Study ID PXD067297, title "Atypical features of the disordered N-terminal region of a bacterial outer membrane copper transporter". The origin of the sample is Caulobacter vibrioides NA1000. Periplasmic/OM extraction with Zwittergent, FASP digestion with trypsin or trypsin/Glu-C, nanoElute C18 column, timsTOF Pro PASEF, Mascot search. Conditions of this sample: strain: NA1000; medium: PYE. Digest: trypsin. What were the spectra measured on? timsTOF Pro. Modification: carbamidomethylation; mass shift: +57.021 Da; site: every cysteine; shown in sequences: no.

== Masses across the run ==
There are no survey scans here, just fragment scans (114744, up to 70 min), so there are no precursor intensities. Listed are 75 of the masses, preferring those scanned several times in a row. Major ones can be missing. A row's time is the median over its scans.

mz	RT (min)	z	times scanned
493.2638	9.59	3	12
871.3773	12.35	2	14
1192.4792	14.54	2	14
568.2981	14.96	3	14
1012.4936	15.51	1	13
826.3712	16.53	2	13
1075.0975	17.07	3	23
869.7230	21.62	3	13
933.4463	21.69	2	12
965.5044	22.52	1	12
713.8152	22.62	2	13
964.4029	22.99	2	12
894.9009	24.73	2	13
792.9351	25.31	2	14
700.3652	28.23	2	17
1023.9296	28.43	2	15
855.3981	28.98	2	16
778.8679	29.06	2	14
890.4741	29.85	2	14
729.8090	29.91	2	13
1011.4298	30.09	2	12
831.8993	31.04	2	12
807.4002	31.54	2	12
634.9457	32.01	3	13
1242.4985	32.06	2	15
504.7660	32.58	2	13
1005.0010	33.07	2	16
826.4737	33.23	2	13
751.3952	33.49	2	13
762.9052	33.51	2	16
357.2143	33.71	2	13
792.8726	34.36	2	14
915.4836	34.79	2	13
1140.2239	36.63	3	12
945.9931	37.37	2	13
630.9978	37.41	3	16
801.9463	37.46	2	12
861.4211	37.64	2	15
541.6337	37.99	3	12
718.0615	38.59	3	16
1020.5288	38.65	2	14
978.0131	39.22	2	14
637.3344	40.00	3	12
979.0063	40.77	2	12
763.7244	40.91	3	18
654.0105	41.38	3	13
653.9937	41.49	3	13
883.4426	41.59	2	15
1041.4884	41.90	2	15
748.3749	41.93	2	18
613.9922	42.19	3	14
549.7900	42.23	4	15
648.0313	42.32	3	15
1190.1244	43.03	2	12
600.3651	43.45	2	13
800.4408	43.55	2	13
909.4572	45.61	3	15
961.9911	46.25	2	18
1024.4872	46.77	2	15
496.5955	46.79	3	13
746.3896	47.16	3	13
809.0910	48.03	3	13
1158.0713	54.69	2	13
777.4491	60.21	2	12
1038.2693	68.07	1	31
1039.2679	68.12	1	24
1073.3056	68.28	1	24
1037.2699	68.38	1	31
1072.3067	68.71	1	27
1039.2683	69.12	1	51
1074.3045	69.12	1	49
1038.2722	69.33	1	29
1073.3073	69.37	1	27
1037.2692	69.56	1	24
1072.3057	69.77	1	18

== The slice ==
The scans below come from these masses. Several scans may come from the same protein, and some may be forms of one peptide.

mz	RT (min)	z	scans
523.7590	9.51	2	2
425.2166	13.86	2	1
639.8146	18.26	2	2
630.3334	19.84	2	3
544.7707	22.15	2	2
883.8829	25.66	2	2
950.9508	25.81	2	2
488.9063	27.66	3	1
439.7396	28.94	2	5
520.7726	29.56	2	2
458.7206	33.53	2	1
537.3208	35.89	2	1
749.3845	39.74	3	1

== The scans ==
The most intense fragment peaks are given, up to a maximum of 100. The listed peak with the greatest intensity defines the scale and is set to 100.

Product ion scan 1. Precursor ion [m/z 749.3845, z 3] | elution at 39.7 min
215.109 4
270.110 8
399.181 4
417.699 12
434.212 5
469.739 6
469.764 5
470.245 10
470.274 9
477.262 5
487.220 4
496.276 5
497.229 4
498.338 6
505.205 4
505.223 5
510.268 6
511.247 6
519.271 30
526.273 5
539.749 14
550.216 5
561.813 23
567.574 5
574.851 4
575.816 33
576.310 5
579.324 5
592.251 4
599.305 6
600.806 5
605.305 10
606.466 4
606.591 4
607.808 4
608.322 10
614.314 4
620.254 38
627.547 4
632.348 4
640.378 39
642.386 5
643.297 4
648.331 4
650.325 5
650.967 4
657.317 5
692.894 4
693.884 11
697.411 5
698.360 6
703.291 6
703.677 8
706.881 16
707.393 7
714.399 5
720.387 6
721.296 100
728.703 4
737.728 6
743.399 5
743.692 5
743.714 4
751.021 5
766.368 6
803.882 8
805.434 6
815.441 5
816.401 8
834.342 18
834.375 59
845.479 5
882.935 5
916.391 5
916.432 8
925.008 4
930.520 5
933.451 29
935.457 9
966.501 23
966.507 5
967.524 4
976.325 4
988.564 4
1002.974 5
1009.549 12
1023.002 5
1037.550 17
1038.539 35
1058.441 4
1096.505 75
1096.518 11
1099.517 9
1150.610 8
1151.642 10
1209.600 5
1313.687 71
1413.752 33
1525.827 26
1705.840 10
Ranked matches:
  VRDVAVGPDGAIYVLTDEGDGK: 0.99
Matched peaks:
* 505.22 = y5
* 620.25 = y6 +D
* 721.30 = y7 +T
* 834.38 = y8 +L
* 417.70 = y8++
* 933.45 = y9 +V
* 1096.52 = y10 +Y
* 1209.60 = y11 +I
* 605.31 = y11++
* 803.88 = y16++
* 1705.84 = y17 +V
* 470.27 = b4
* 640.38 = b6 +AV
* 697.41 = b7 +G
* 966.50 = b10 +PDG
* 1037.55 = b11 +A
* 519.27 = b11++
* 1150.61 = b12 +I
* 575.82 = b12++
* 1313.69 = b13 +Y
* 706.88 = b14++ +V
* 1525.83 = b15 +L
* 487.22 = y5-H2O
* 703.29 = y7-H2O
* 916.43 = y9-NH3
* 539.75 = y10-H2O++
* 766.37 = y15-H2O++
* 510.27 = b11-H2O++
* 648.33 = b13-H2O++
* 698.36 = b14-NH3++
* 805.43 = b16-NH3++
* 1009.55 = a11
* 743.71 = p-NH3+++
* 270.11 = int. GPD

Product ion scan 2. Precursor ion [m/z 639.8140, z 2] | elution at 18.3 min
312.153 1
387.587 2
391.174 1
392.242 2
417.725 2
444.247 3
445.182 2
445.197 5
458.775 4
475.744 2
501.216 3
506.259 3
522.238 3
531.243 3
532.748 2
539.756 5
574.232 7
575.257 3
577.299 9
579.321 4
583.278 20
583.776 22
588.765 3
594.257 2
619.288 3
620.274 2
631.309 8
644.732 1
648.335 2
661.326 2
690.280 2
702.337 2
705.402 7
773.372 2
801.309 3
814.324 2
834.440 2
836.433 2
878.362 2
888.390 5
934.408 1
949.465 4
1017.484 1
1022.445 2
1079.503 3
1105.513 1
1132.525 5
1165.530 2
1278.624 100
Ranked matches:
  ISEDEKADMLK: 0.99
Matched peaks:
* 506.26 = y4
* 577.30 = y5 +A
* 705.40 = y6 +K
* 834.44 = y7 +E
* 417.73 = y7++
* 949.47 = y8 +D
* 539.76 = y9++ +E
* 1165.53 = y10 +S
* 583.28 = y10++
* 445.20 = b4
* 574.23 = b5 +E
* 702.34 = b6 +K
* 773.37 = b7 +A
* 888.39 = b8 +D
* 1132.53 = b10 +ML
* 531.24 = y9-NH3++
* 312.15 = b3-H2O
* 501.22 = b9-H2O++
* 631.31 = p-NH3++
* 1278.62 = p
* 583.78 = y10++ isotope

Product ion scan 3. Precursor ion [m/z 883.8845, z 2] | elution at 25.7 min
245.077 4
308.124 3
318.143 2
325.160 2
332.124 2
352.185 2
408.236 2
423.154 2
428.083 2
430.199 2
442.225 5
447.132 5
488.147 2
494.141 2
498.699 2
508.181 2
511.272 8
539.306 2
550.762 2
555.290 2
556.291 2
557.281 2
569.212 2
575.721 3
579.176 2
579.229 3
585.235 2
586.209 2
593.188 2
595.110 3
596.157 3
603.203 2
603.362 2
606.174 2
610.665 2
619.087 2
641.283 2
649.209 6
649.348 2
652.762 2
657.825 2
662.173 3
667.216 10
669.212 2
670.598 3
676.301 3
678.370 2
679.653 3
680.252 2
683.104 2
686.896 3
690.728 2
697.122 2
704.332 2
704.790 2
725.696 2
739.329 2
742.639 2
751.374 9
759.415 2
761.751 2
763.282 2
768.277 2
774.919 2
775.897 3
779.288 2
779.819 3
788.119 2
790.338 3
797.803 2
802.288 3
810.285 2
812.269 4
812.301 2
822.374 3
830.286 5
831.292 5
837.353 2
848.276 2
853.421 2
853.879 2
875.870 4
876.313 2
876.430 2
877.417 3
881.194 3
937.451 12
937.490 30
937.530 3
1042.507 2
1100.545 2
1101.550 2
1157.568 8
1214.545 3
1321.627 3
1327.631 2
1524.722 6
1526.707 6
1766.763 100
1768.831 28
Ranked matches:
  DEDSYGYPSLEGAHAR: 0.90
Matched peaks:
* 511.27 = y5
* 937.49 = y9
* 1100.55 = y10 +Y
* 1157.57 = y11 +G
* 704.33 = y13++ +SY
* 245.08 = b2 +DE
* 447.13 = b4 +DS
* 667.22 = b6 +YG
* 830.29 = b7 +Y
* 649.21 = b6-H2O
* 812.27 = b7-H2O
* 802.29 = a7
* 1766.76 = p

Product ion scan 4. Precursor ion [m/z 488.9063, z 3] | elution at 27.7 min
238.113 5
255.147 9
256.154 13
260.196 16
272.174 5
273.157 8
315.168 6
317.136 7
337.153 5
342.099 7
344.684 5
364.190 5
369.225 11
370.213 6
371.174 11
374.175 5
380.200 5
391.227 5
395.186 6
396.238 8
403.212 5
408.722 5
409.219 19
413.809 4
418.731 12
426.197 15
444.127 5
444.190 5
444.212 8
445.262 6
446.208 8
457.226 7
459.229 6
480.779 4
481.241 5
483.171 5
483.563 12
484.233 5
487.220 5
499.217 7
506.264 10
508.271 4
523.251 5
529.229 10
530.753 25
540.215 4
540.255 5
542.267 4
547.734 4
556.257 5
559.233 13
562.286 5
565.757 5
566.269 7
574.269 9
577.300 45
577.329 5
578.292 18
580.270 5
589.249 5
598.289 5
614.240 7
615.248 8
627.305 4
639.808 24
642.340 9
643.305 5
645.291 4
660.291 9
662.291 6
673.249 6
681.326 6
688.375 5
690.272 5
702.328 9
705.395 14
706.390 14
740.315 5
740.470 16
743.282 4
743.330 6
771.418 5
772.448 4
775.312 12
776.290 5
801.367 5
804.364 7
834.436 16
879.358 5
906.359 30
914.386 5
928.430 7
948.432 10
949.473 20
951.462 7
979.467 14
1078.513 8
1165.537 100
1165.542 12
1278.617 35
Against scan 2, this peptide measures about 186.08 Da heavier. Shared peaks include that scan's y4, y5, y6, y7, y8 and y10.
Ranked matches:
  WISEDEKADMLK: 0.99
Matched peaks:
* 260.20 = y2 +LK
* 506.26 = y4 +DM
* 577.30 = y5 +A
* 705.40 = y6 +K
* 834.44 = y7 +E
* 949.47 = y8 +D
* 1078.51 = y9 +E
* 1165.54 = y10 +S
* 1278.62 = y11 +I
* 639.81 = y11++
* 688.38 = y6-NH3
* 344.68 = y6-NH3++
* 408.72 = y7-H2O++
* 530.75 = y9-H2O++
* 574.27 = y10-H2O++
* 529.23 = b9-NH3++
* 272.17 = a2
* 315.17 = int. KAD
* 444.21 = int. DEKA
* 446.21 = int. KADM

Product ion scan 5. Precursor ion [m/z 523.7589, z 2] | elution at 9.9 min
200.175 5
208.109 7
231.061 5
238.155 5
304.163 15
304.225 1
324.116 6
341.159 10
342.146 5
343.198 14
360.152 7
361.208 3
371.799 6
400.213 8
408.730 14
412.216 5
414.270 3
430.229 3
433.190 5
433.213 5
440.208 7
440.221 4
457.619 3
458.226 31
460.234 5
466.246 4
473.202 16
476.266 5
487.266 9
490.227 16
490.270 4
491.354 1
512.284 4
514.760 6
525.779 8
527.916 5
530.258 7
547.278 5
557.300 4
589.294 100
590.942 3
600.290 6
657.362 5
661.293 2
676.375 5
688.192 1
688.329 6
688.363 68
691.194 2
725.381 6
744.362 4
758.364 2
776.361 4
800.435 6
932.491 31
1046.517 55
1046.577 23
Ranked matches:
  DDKVVGEER: 0.99
Matched peaks:
* 304.16 = y2 +ER
* 490.23 = y4 +GE
* 589.29 = y5 +V
* 688.36 = y6 +V
* 408.73 = y7++ +K
* 466.25 = y8++ +D
* 231.06 = b2 +DD
* 458.23 = b4 +KV
* 557.30 = b5 +V
* 473.20 = y4-NH3
* 430.23 = a4
* 514.76 = p-H2O++
* 1046.52 = p
* 343.20 = int. DKV

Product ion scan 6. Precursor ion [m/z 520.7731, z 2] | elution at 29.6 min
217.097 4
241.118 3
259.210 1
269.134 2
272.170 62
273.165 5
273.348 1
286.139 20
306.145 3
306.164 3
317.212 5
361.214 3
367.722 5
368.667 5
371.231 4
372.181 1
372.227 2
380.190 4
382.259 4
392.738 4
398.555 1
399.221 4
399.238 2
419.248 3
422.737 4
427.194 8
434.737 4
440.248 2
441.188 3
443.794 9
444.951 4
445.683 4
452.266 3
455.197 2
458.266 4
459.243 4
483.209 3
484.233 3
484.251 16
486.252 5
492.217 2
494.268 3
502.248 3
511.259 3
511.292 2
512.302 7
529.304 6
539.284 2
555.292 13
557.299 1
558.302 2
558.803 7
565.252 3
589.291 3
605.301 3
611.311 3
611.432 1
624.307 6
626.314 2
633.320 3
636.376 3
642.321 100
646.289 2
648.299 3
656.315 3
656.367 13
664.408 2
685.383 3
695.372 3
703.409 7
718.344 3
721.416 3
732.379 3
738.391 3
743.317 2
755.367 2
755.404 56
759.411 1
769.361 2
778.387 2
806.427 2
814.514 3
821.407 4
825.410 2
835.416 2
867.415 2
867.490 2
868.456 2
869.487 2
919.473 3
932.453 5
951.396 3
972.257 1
Ranked matches:
  N(+0.98)GLISAPDPR: 0.95
Matched peaks:
* 272.17 = y2 +PR
* 484.25 = y4 +PD
* 555.29 = y5 +A
* 642.32 = y6 +S
* 755.40 = y7 +I
* 286.14 = b3 +N(+0.98)GL
* 399.22 = b4 +I
* 486.25 = b5 +S
* 557.30 = b6 +A
* 769.36 = b8 +PD
* 624.31 = y6-H2O
* 738.39 = y7-NH3
* 539.28 = b6-H2O
* 371.23 = a4

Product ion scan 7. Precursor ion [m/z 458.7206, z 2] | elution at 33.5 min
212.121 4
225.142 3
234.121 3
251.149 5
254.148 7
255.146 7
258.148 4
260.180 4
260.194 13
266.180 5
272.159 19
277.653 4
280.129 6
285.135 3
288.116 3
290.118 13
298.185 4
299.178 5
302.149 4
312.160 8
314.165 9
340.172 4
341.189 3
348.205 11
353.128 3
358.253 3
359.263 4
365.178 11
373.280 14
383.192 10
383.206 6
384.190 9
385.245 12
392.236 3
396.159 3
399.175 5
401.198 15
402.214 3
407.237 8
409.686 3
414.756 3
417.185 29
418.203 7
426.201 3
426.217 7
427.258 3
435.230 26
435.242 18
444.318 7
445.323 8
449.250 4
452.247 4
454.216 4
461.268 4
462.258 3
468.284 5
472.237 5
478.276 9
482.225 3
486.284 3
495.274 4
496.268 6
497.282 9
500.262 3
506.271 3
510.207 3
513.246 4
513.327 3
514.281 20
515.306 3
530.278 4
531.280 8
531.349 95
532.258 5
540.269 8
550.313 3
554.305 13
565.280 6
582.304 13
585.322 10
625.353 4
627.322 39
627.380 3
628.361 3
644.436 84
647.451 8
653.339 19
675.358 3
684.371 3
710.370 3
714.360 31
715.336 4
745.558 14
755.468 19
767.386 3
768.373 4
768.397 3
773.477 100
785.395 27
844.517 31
Ranked matches:
  MASPLHFGG: 0.99
Matched peaks:
* 280.13 = y3 +FGG
* 417.19 = y4 +H
* 530.28 = y5 +L
* 627.32 = y6 +P
* 314.17 = y6++
* 714.36 = y7 +S
* 785.40 = y8 +A
* 290.12 = b3 +MAS
* 500.26 = b5 +PL
* 399.18 = y4-H2O
* 767.39 = y8-H2O
* 384.19 = y8-H2O++

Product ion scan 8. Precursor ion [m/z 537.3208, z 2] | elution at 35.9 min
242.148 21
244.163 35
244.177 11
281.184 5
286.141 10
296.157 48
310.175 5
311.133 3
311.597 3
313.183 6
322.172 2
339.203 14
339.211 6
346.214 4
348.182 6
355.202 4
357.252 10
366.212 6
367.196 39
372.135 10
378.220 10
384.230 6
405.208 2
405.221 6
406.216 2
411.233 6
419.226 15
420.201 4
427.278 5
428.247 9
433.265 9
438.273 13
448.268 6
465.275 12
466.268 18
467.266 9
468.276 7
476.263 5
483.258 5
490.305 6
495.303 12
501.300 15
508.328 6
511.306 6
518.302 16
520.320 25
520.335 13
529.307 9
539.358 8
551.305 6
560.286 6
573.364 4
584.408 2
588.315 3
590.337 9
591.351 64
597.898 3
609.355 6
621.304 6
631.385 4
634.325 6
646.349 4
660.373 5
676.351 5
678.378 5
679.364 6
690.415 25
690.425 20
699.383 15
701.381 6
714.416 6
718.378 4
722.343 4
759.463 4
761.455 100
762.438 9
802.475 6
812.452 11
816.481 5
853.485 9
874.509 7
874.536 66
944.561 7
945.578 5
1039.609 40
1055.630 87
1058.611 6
Ranked matches:
  QALAVAYLPK: 0.99
Matched peaks:
* 244.16 = y2 +PK
* 357.25 = y3 +L
* 520.32 = y4 +Y
* 591.35 = y5 +A
* 690.42 = y6 +V
* 761.46 = y7 +A
* 874.54 = y8 +L
* 945.58 = y9 +A
* 313.18 = b3 +QAL
* 384.23 = b4 +A
* 296.16 = b3-NH3
* 366.21 = b4-H2O
* 367.20 = b4-NH3
* 465.28 = b5-H2O
* 466.27 = b5-NH3
* 699.38 = b7-H2O
* 812.45 = b8-H2O
* 242.15 = int. AVA

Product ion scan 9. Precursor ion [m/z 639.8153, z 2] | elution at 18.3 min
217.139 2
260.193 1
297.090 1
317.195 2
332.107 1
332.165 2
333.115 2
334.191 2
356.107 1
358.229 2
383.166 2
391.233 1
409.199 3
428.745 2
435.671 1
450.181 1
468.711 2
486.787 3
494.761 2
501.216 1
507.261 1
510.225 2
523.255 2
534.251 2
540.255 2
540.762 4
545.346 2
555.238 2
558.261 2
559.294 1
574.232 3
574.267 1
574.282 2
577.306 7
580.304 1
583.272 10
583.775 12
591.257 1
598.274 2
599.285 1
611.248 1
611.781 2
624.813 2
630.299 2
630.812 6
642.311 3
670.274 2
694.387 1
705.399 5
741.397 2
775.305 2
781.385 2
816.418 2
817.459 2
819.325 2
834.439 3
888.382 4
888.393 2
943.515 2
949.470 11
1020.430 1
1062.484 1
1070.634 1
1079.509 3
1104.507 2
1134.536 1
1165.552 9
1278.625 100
The same precursor as scan 2 and at about the same time. Recurring here: scan 2's b5, b8, y5, y6, y7, y8, y10 and y10++.
Ranked matches:
  ISEDEKADMLK: 0.99
Matched peaks:
* 260.19 = y2 +LK
* 391.23 = y3 +M
* 577.31 = y5 +AD
* 705.40 = y6 +K
* 834.44 = y7 +E
* 949.47 = y8 +D
* 1165.55 = y10 +SE
* 583.27 = y10++
* 574.23 = b5
* 888.39 = b8 +KAD
* 510.23 = b9++ +M
* 559.29 = y5-H2O
* 816.42 = y7-H2O
* 574.27 = y10-H2O++
* 501.22 = b9-H2O++
* 558.26 = b10-NH3++
* 630.81 = p-H2O++
* 1278.63 = p
* 332.11 = int. SED
* 583.78 = y10++ isotope

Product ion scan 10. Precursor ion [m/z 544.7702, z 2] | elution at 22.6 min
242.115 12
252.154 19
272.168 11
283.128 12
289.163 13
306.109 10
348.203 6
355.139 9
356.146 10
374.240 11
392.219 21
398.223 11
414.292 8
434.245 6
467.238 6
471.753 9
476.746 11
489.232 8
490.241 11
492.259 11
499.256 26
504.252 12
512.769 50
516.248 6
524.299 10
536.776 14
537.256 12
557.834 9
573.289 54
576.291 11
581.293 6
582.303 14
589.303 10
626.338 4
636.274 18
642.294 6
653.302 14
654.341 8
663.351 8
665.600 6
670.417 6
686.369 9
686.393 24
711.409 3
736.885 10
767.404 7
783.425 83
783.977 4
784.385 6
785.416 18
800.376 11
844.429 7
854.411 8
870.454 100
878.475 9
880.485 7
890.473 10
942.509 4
Ranked matches:
  M(+15.99)ASPLHFGGR: 0.99
Matched peaks:
* 289.16 = y3 +GGR
* 573.29 = y5 +HF
* 686.37 = y6 +L
* 783.43 = y7 +P
* 392.22 = y7++
* 870.45 = y8 +S
* 306.11 = b3 +M(+15.99)AS
* 516.25 = b5 +PL
* 653.30 = b6 +H
* 800.38 = b7 +F
* 242.12 = b3-CH4SO
* 512.77 = p-CH4SO++
* 348.20 = int. PLH

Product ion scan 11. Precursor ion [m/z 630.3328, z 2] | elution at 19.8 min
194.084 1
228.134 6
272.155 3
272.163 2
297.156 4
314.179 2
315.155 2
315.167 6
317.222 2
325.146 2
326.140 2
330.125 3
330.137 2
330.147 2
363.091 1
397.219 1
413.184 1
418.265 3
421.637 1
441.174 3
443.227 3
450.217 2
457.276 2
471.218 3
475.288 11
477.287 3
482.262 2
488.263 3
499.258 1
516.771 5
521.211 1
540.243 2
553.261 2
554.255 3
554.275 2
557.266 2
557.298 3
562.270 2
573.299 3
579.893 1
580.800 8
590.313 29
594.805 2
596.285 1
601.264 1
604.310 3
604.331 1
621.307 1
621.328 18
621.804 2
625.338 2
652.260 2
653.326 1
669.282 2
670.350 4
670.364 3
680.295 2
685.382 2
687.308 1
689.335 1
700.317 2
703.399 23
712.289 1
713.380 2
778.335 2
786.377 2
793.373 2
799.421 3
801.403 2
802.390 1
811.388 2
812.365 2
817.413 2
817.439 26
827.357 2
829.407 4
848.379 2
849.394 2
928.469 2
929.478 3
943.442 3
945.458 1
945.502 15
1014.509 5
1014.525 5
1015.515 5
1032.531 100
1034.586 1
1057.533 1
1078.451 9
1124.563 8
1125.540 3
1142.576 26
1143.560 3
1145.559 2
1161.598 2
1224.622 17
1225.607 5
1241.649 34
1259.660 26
Ranked matches:
  VQSQNLDGTLGK: 0.99
Matched peaks:
* 317.22 = y3 +LGK
* 418.27 = y4 +T
* 475.29 = y5 +G
* 590.31 = y6 +D
* 703.40 = y7 +L
* 817.44 = y8 +N
* 945.50 = y9 +Q
* 1032.53 = y10 +S
* 516.77 = y10++
* 580.80 = y11++ +Q
* 228.13 = b2 +VQ
* 315.17 = b3 +S
* 443.23 = b4 +Q
* 557.27 = b5 +N
* 670.35 = b6 +L
* 943.44 = b9 +DGT
* 457.28 = y5-H2O
* 685.38 = y7-H2O
* 799.42 = y8-H2O
* 928.47 = y9-NH3
* 1014.53 = y10-H2O
* 1015.52 = y10-NH3
* 1142.58 = y11-H2O
* 1143.56 = y11-NH3
* 297.16 = b3-H2O
* 540.24 = b5-NH3
* 653.33 = b6-NH3
* 621.33 = p-H2O++
* 1259.66 = p
* 471.22 = int. QNLD

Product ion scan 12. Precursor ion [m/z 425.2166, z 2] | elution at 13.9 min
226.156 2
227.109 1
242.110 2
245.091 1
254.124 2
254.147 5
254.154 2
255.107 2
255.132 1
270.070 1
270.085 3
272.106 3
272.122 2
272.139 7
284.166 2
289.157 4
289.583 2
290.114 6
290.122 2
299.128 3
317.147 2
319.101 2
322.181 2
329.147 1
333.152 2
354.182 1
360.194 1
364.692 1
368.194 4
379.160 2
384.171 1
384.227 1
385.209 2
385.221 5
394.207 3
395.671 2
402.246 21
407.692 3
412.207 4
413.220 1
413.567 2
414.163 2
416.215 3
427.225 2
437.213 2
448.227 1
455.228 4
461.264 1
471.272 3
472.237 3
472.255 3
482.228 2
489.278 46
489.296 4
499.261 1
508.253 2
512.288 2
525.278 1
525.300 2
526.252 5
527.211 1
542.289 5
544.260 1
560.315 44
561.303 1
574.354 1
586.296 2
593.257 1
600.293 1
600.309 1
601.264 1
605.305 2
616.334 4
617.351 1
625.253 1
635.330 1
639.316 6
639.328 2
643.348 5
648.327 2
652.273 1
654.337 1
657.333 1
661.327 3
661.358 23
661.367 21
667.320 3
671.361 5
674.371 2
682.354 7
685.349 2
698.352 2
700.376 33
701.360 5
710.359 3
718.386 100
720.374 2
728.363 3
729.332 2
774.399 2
Ranked matches:
  MGTASLNR: 0.99
Matched peaks:
* 289.16 = y2 +NR
* 402.25 = y3 +L
* 489.28 = y4 +S
* 560.32 = y5 +A
* 661.37 = y6 +T
* 718.39 = y7 +G
* 290.11 = b3 +MGT
* 272.14 = y2-NH3
* 385.22 = y3-NH3
* 471.27 = y4-H2O
* 472.26 = y4-NH3
* 643.35 = y6-H2O
* 322.18 = y6-H2O++
* 700.38 = y7-H2O
* 701.36 = y7-NH3
* 272.11 = b3-H2O
* 416.22 = p-H2O++
* 317.15 = int. GTAS

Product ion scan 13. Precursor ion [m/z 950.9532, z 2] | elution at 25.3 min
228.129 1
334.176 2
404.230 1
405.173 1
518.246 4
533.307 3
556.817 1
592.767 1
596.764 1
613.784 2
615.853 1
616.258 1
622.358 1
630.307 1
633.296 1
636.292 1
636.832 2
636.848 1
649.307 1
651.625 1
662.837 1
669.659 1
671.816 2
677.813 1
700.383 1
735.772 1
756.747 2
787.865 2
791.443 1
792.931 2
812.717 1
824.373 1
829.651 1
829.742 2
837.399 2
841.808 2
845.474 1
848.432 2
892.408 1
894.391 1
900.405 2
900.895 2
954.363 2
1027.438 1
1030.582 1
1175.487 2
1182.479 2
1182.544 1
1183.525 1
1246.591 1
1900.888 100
Ranked matches: unidentified

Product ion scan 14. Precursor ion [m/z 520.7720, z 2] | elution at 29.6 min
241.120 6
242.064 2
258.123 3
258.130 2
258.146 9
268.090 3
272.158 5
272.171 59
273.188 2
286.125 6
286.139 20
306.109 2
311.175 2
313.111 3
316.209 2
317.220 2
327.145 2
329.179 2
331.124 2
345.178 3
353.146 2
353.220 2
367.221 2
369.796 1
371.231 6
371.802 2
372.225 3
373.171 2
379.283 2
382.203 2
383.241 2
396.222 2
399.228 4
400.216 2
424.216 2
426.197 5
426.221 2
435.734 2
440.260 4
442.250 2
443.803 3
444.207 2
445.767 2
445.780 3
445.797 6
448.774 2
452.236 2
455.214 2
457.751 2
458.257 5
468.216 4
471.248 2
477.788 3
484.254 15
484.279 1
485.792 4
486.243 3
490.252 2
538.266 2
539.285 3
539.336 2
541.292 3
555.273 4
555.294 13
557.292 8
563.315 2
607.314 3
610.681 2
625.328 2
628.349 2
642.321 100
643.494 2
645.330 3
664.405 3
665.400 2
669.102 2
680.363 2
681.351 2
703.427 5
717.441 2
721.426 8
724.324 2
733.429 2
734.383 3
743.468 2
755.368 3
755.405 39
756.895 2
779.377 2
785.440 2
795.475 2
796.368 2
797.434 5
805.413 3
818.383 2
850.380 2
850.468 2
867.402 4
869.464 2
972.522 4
Same precursor as scan 6 and at about the same time. Shared peaks include scan 6's b3, b4, b6, y2, y4, y5, y6 and y7.
Ranked matches:
  N(+0.98)GLISAPDPR: 0.90
Matched peaks:
* 272.17 = y2 +PR
* 484.25 = y4 +PD
* 555.29 = y5 +A
* 642.32 = y6 +S
* 755.41 = y7 +I
* 286.14 = b3 +N(+0.98)GL
* 399.23 = b4 +I
* 557.29 = b6 +SA
* 538.27 = y5-NH3
* 850.47 = y8-H2O
* 382.20 = b4-NH3
* 539.29 = b6-H2O
* 258.15 = a3
* 371.23 = a4
* 272.16 = int. ISA

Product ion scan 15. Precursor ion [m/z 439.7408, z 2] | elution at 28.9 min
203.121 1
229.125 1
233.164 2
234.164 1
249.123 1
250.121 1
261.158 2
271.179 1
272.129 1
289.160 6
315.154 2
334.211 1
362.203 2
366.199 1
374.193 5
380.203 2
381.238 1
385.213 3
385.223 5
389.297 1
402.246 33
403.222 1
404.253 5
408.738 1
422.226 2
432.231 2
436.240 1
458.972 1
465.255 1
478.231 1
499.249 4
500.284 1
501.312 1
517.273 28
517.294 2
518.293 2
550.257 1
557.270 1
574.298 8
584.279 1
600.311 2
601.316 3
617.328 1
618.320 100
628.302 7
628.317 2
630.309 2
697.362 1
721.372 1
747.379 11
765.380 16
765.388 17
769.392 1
Ranked matches:
  LFTDIGGR: 0.99
Matched peaks:
* 289.16 = y3 +GGR
* 402.25 = y4 +I
* 517.27 = y5 +D
* 618.32 = y6 +T
* 765.39 = y7 +F
* 261.16 = b2 +LF
* 385.22 = y4-NH3
* 600.31 = y6-H2O
* 747.38 = y7-H2O
* 374.19 = y7-H2O++
* 233.16 = a2
* 334.21 = a3
* 249.12 = int. FT

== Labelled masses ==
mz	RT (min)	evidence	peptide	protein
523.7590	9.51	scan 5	DDKVVGEER	Glucose / sorbosone dehydrogenase (A0A0H3C7S1)
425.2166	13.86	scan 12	MGTASLNR	Glycosyltransferase (A0A0H3C5G2)
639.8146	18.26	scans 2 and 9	ISEDEKADMLK	Glycosyltransferase (A0A0H3C5G2)
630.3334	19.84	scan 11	VQSQNLDGTLGK	Glucose / sorbosone dehydrogenase (A0A0H3C7S1)
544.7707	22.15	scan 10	M(+15.99)ASPLHFGGR	Glucose / sorbosone dehydrogenase (A0A0H3C7S1)
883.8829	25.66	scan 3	DEDSYGYPSLEGAHAR	Glycosyltransferase (A0A0H3C5G2)
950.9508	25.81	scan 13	unknown	-
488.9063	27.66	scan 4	WISEDEKADMLK	Glycosyltransferase (A0A0H3C5G2)
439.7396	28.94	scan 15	LFTDIGGR	Glucose / sorbosone dehydrogenase (A0A0H3C7S1)
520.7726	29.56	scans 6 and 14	N(+0.98)GLISAPDPR	Glycosyltransferase (A0A0H3C5G2)
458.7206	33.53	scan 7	MASPLHFGG	Glucose / sorbosone dehydrogenase (A0A0H3C7S1)
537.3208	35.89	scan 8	QALAVAYLPK	Glycosyltransferase (A0A0H3C5G2)
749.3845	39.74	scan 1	VRDVAVGPDGAIYVLTDEGDGK	Glucose / sorbosone dehydrogenase (A0A0H3C7S1)

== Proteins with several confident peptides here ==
- Scans 1, 5, 7, 10, 11 and 15: 6 peptides of Glucose / sorbosone dehydrogenase (CCNA_01575, A0A0H3C7S1). These scans cover residues 178-187, 210-221 and 362-400 of its 408 residues.
- Scans 2, 3, 4, 6, 8, 9, 12 and 14: 6 peptides of Glycosyltransferase (CCNA_01065, A0A0H3C5G2). These scans cover residues 235-272, 293-302 and 321-328 of its 345 residues.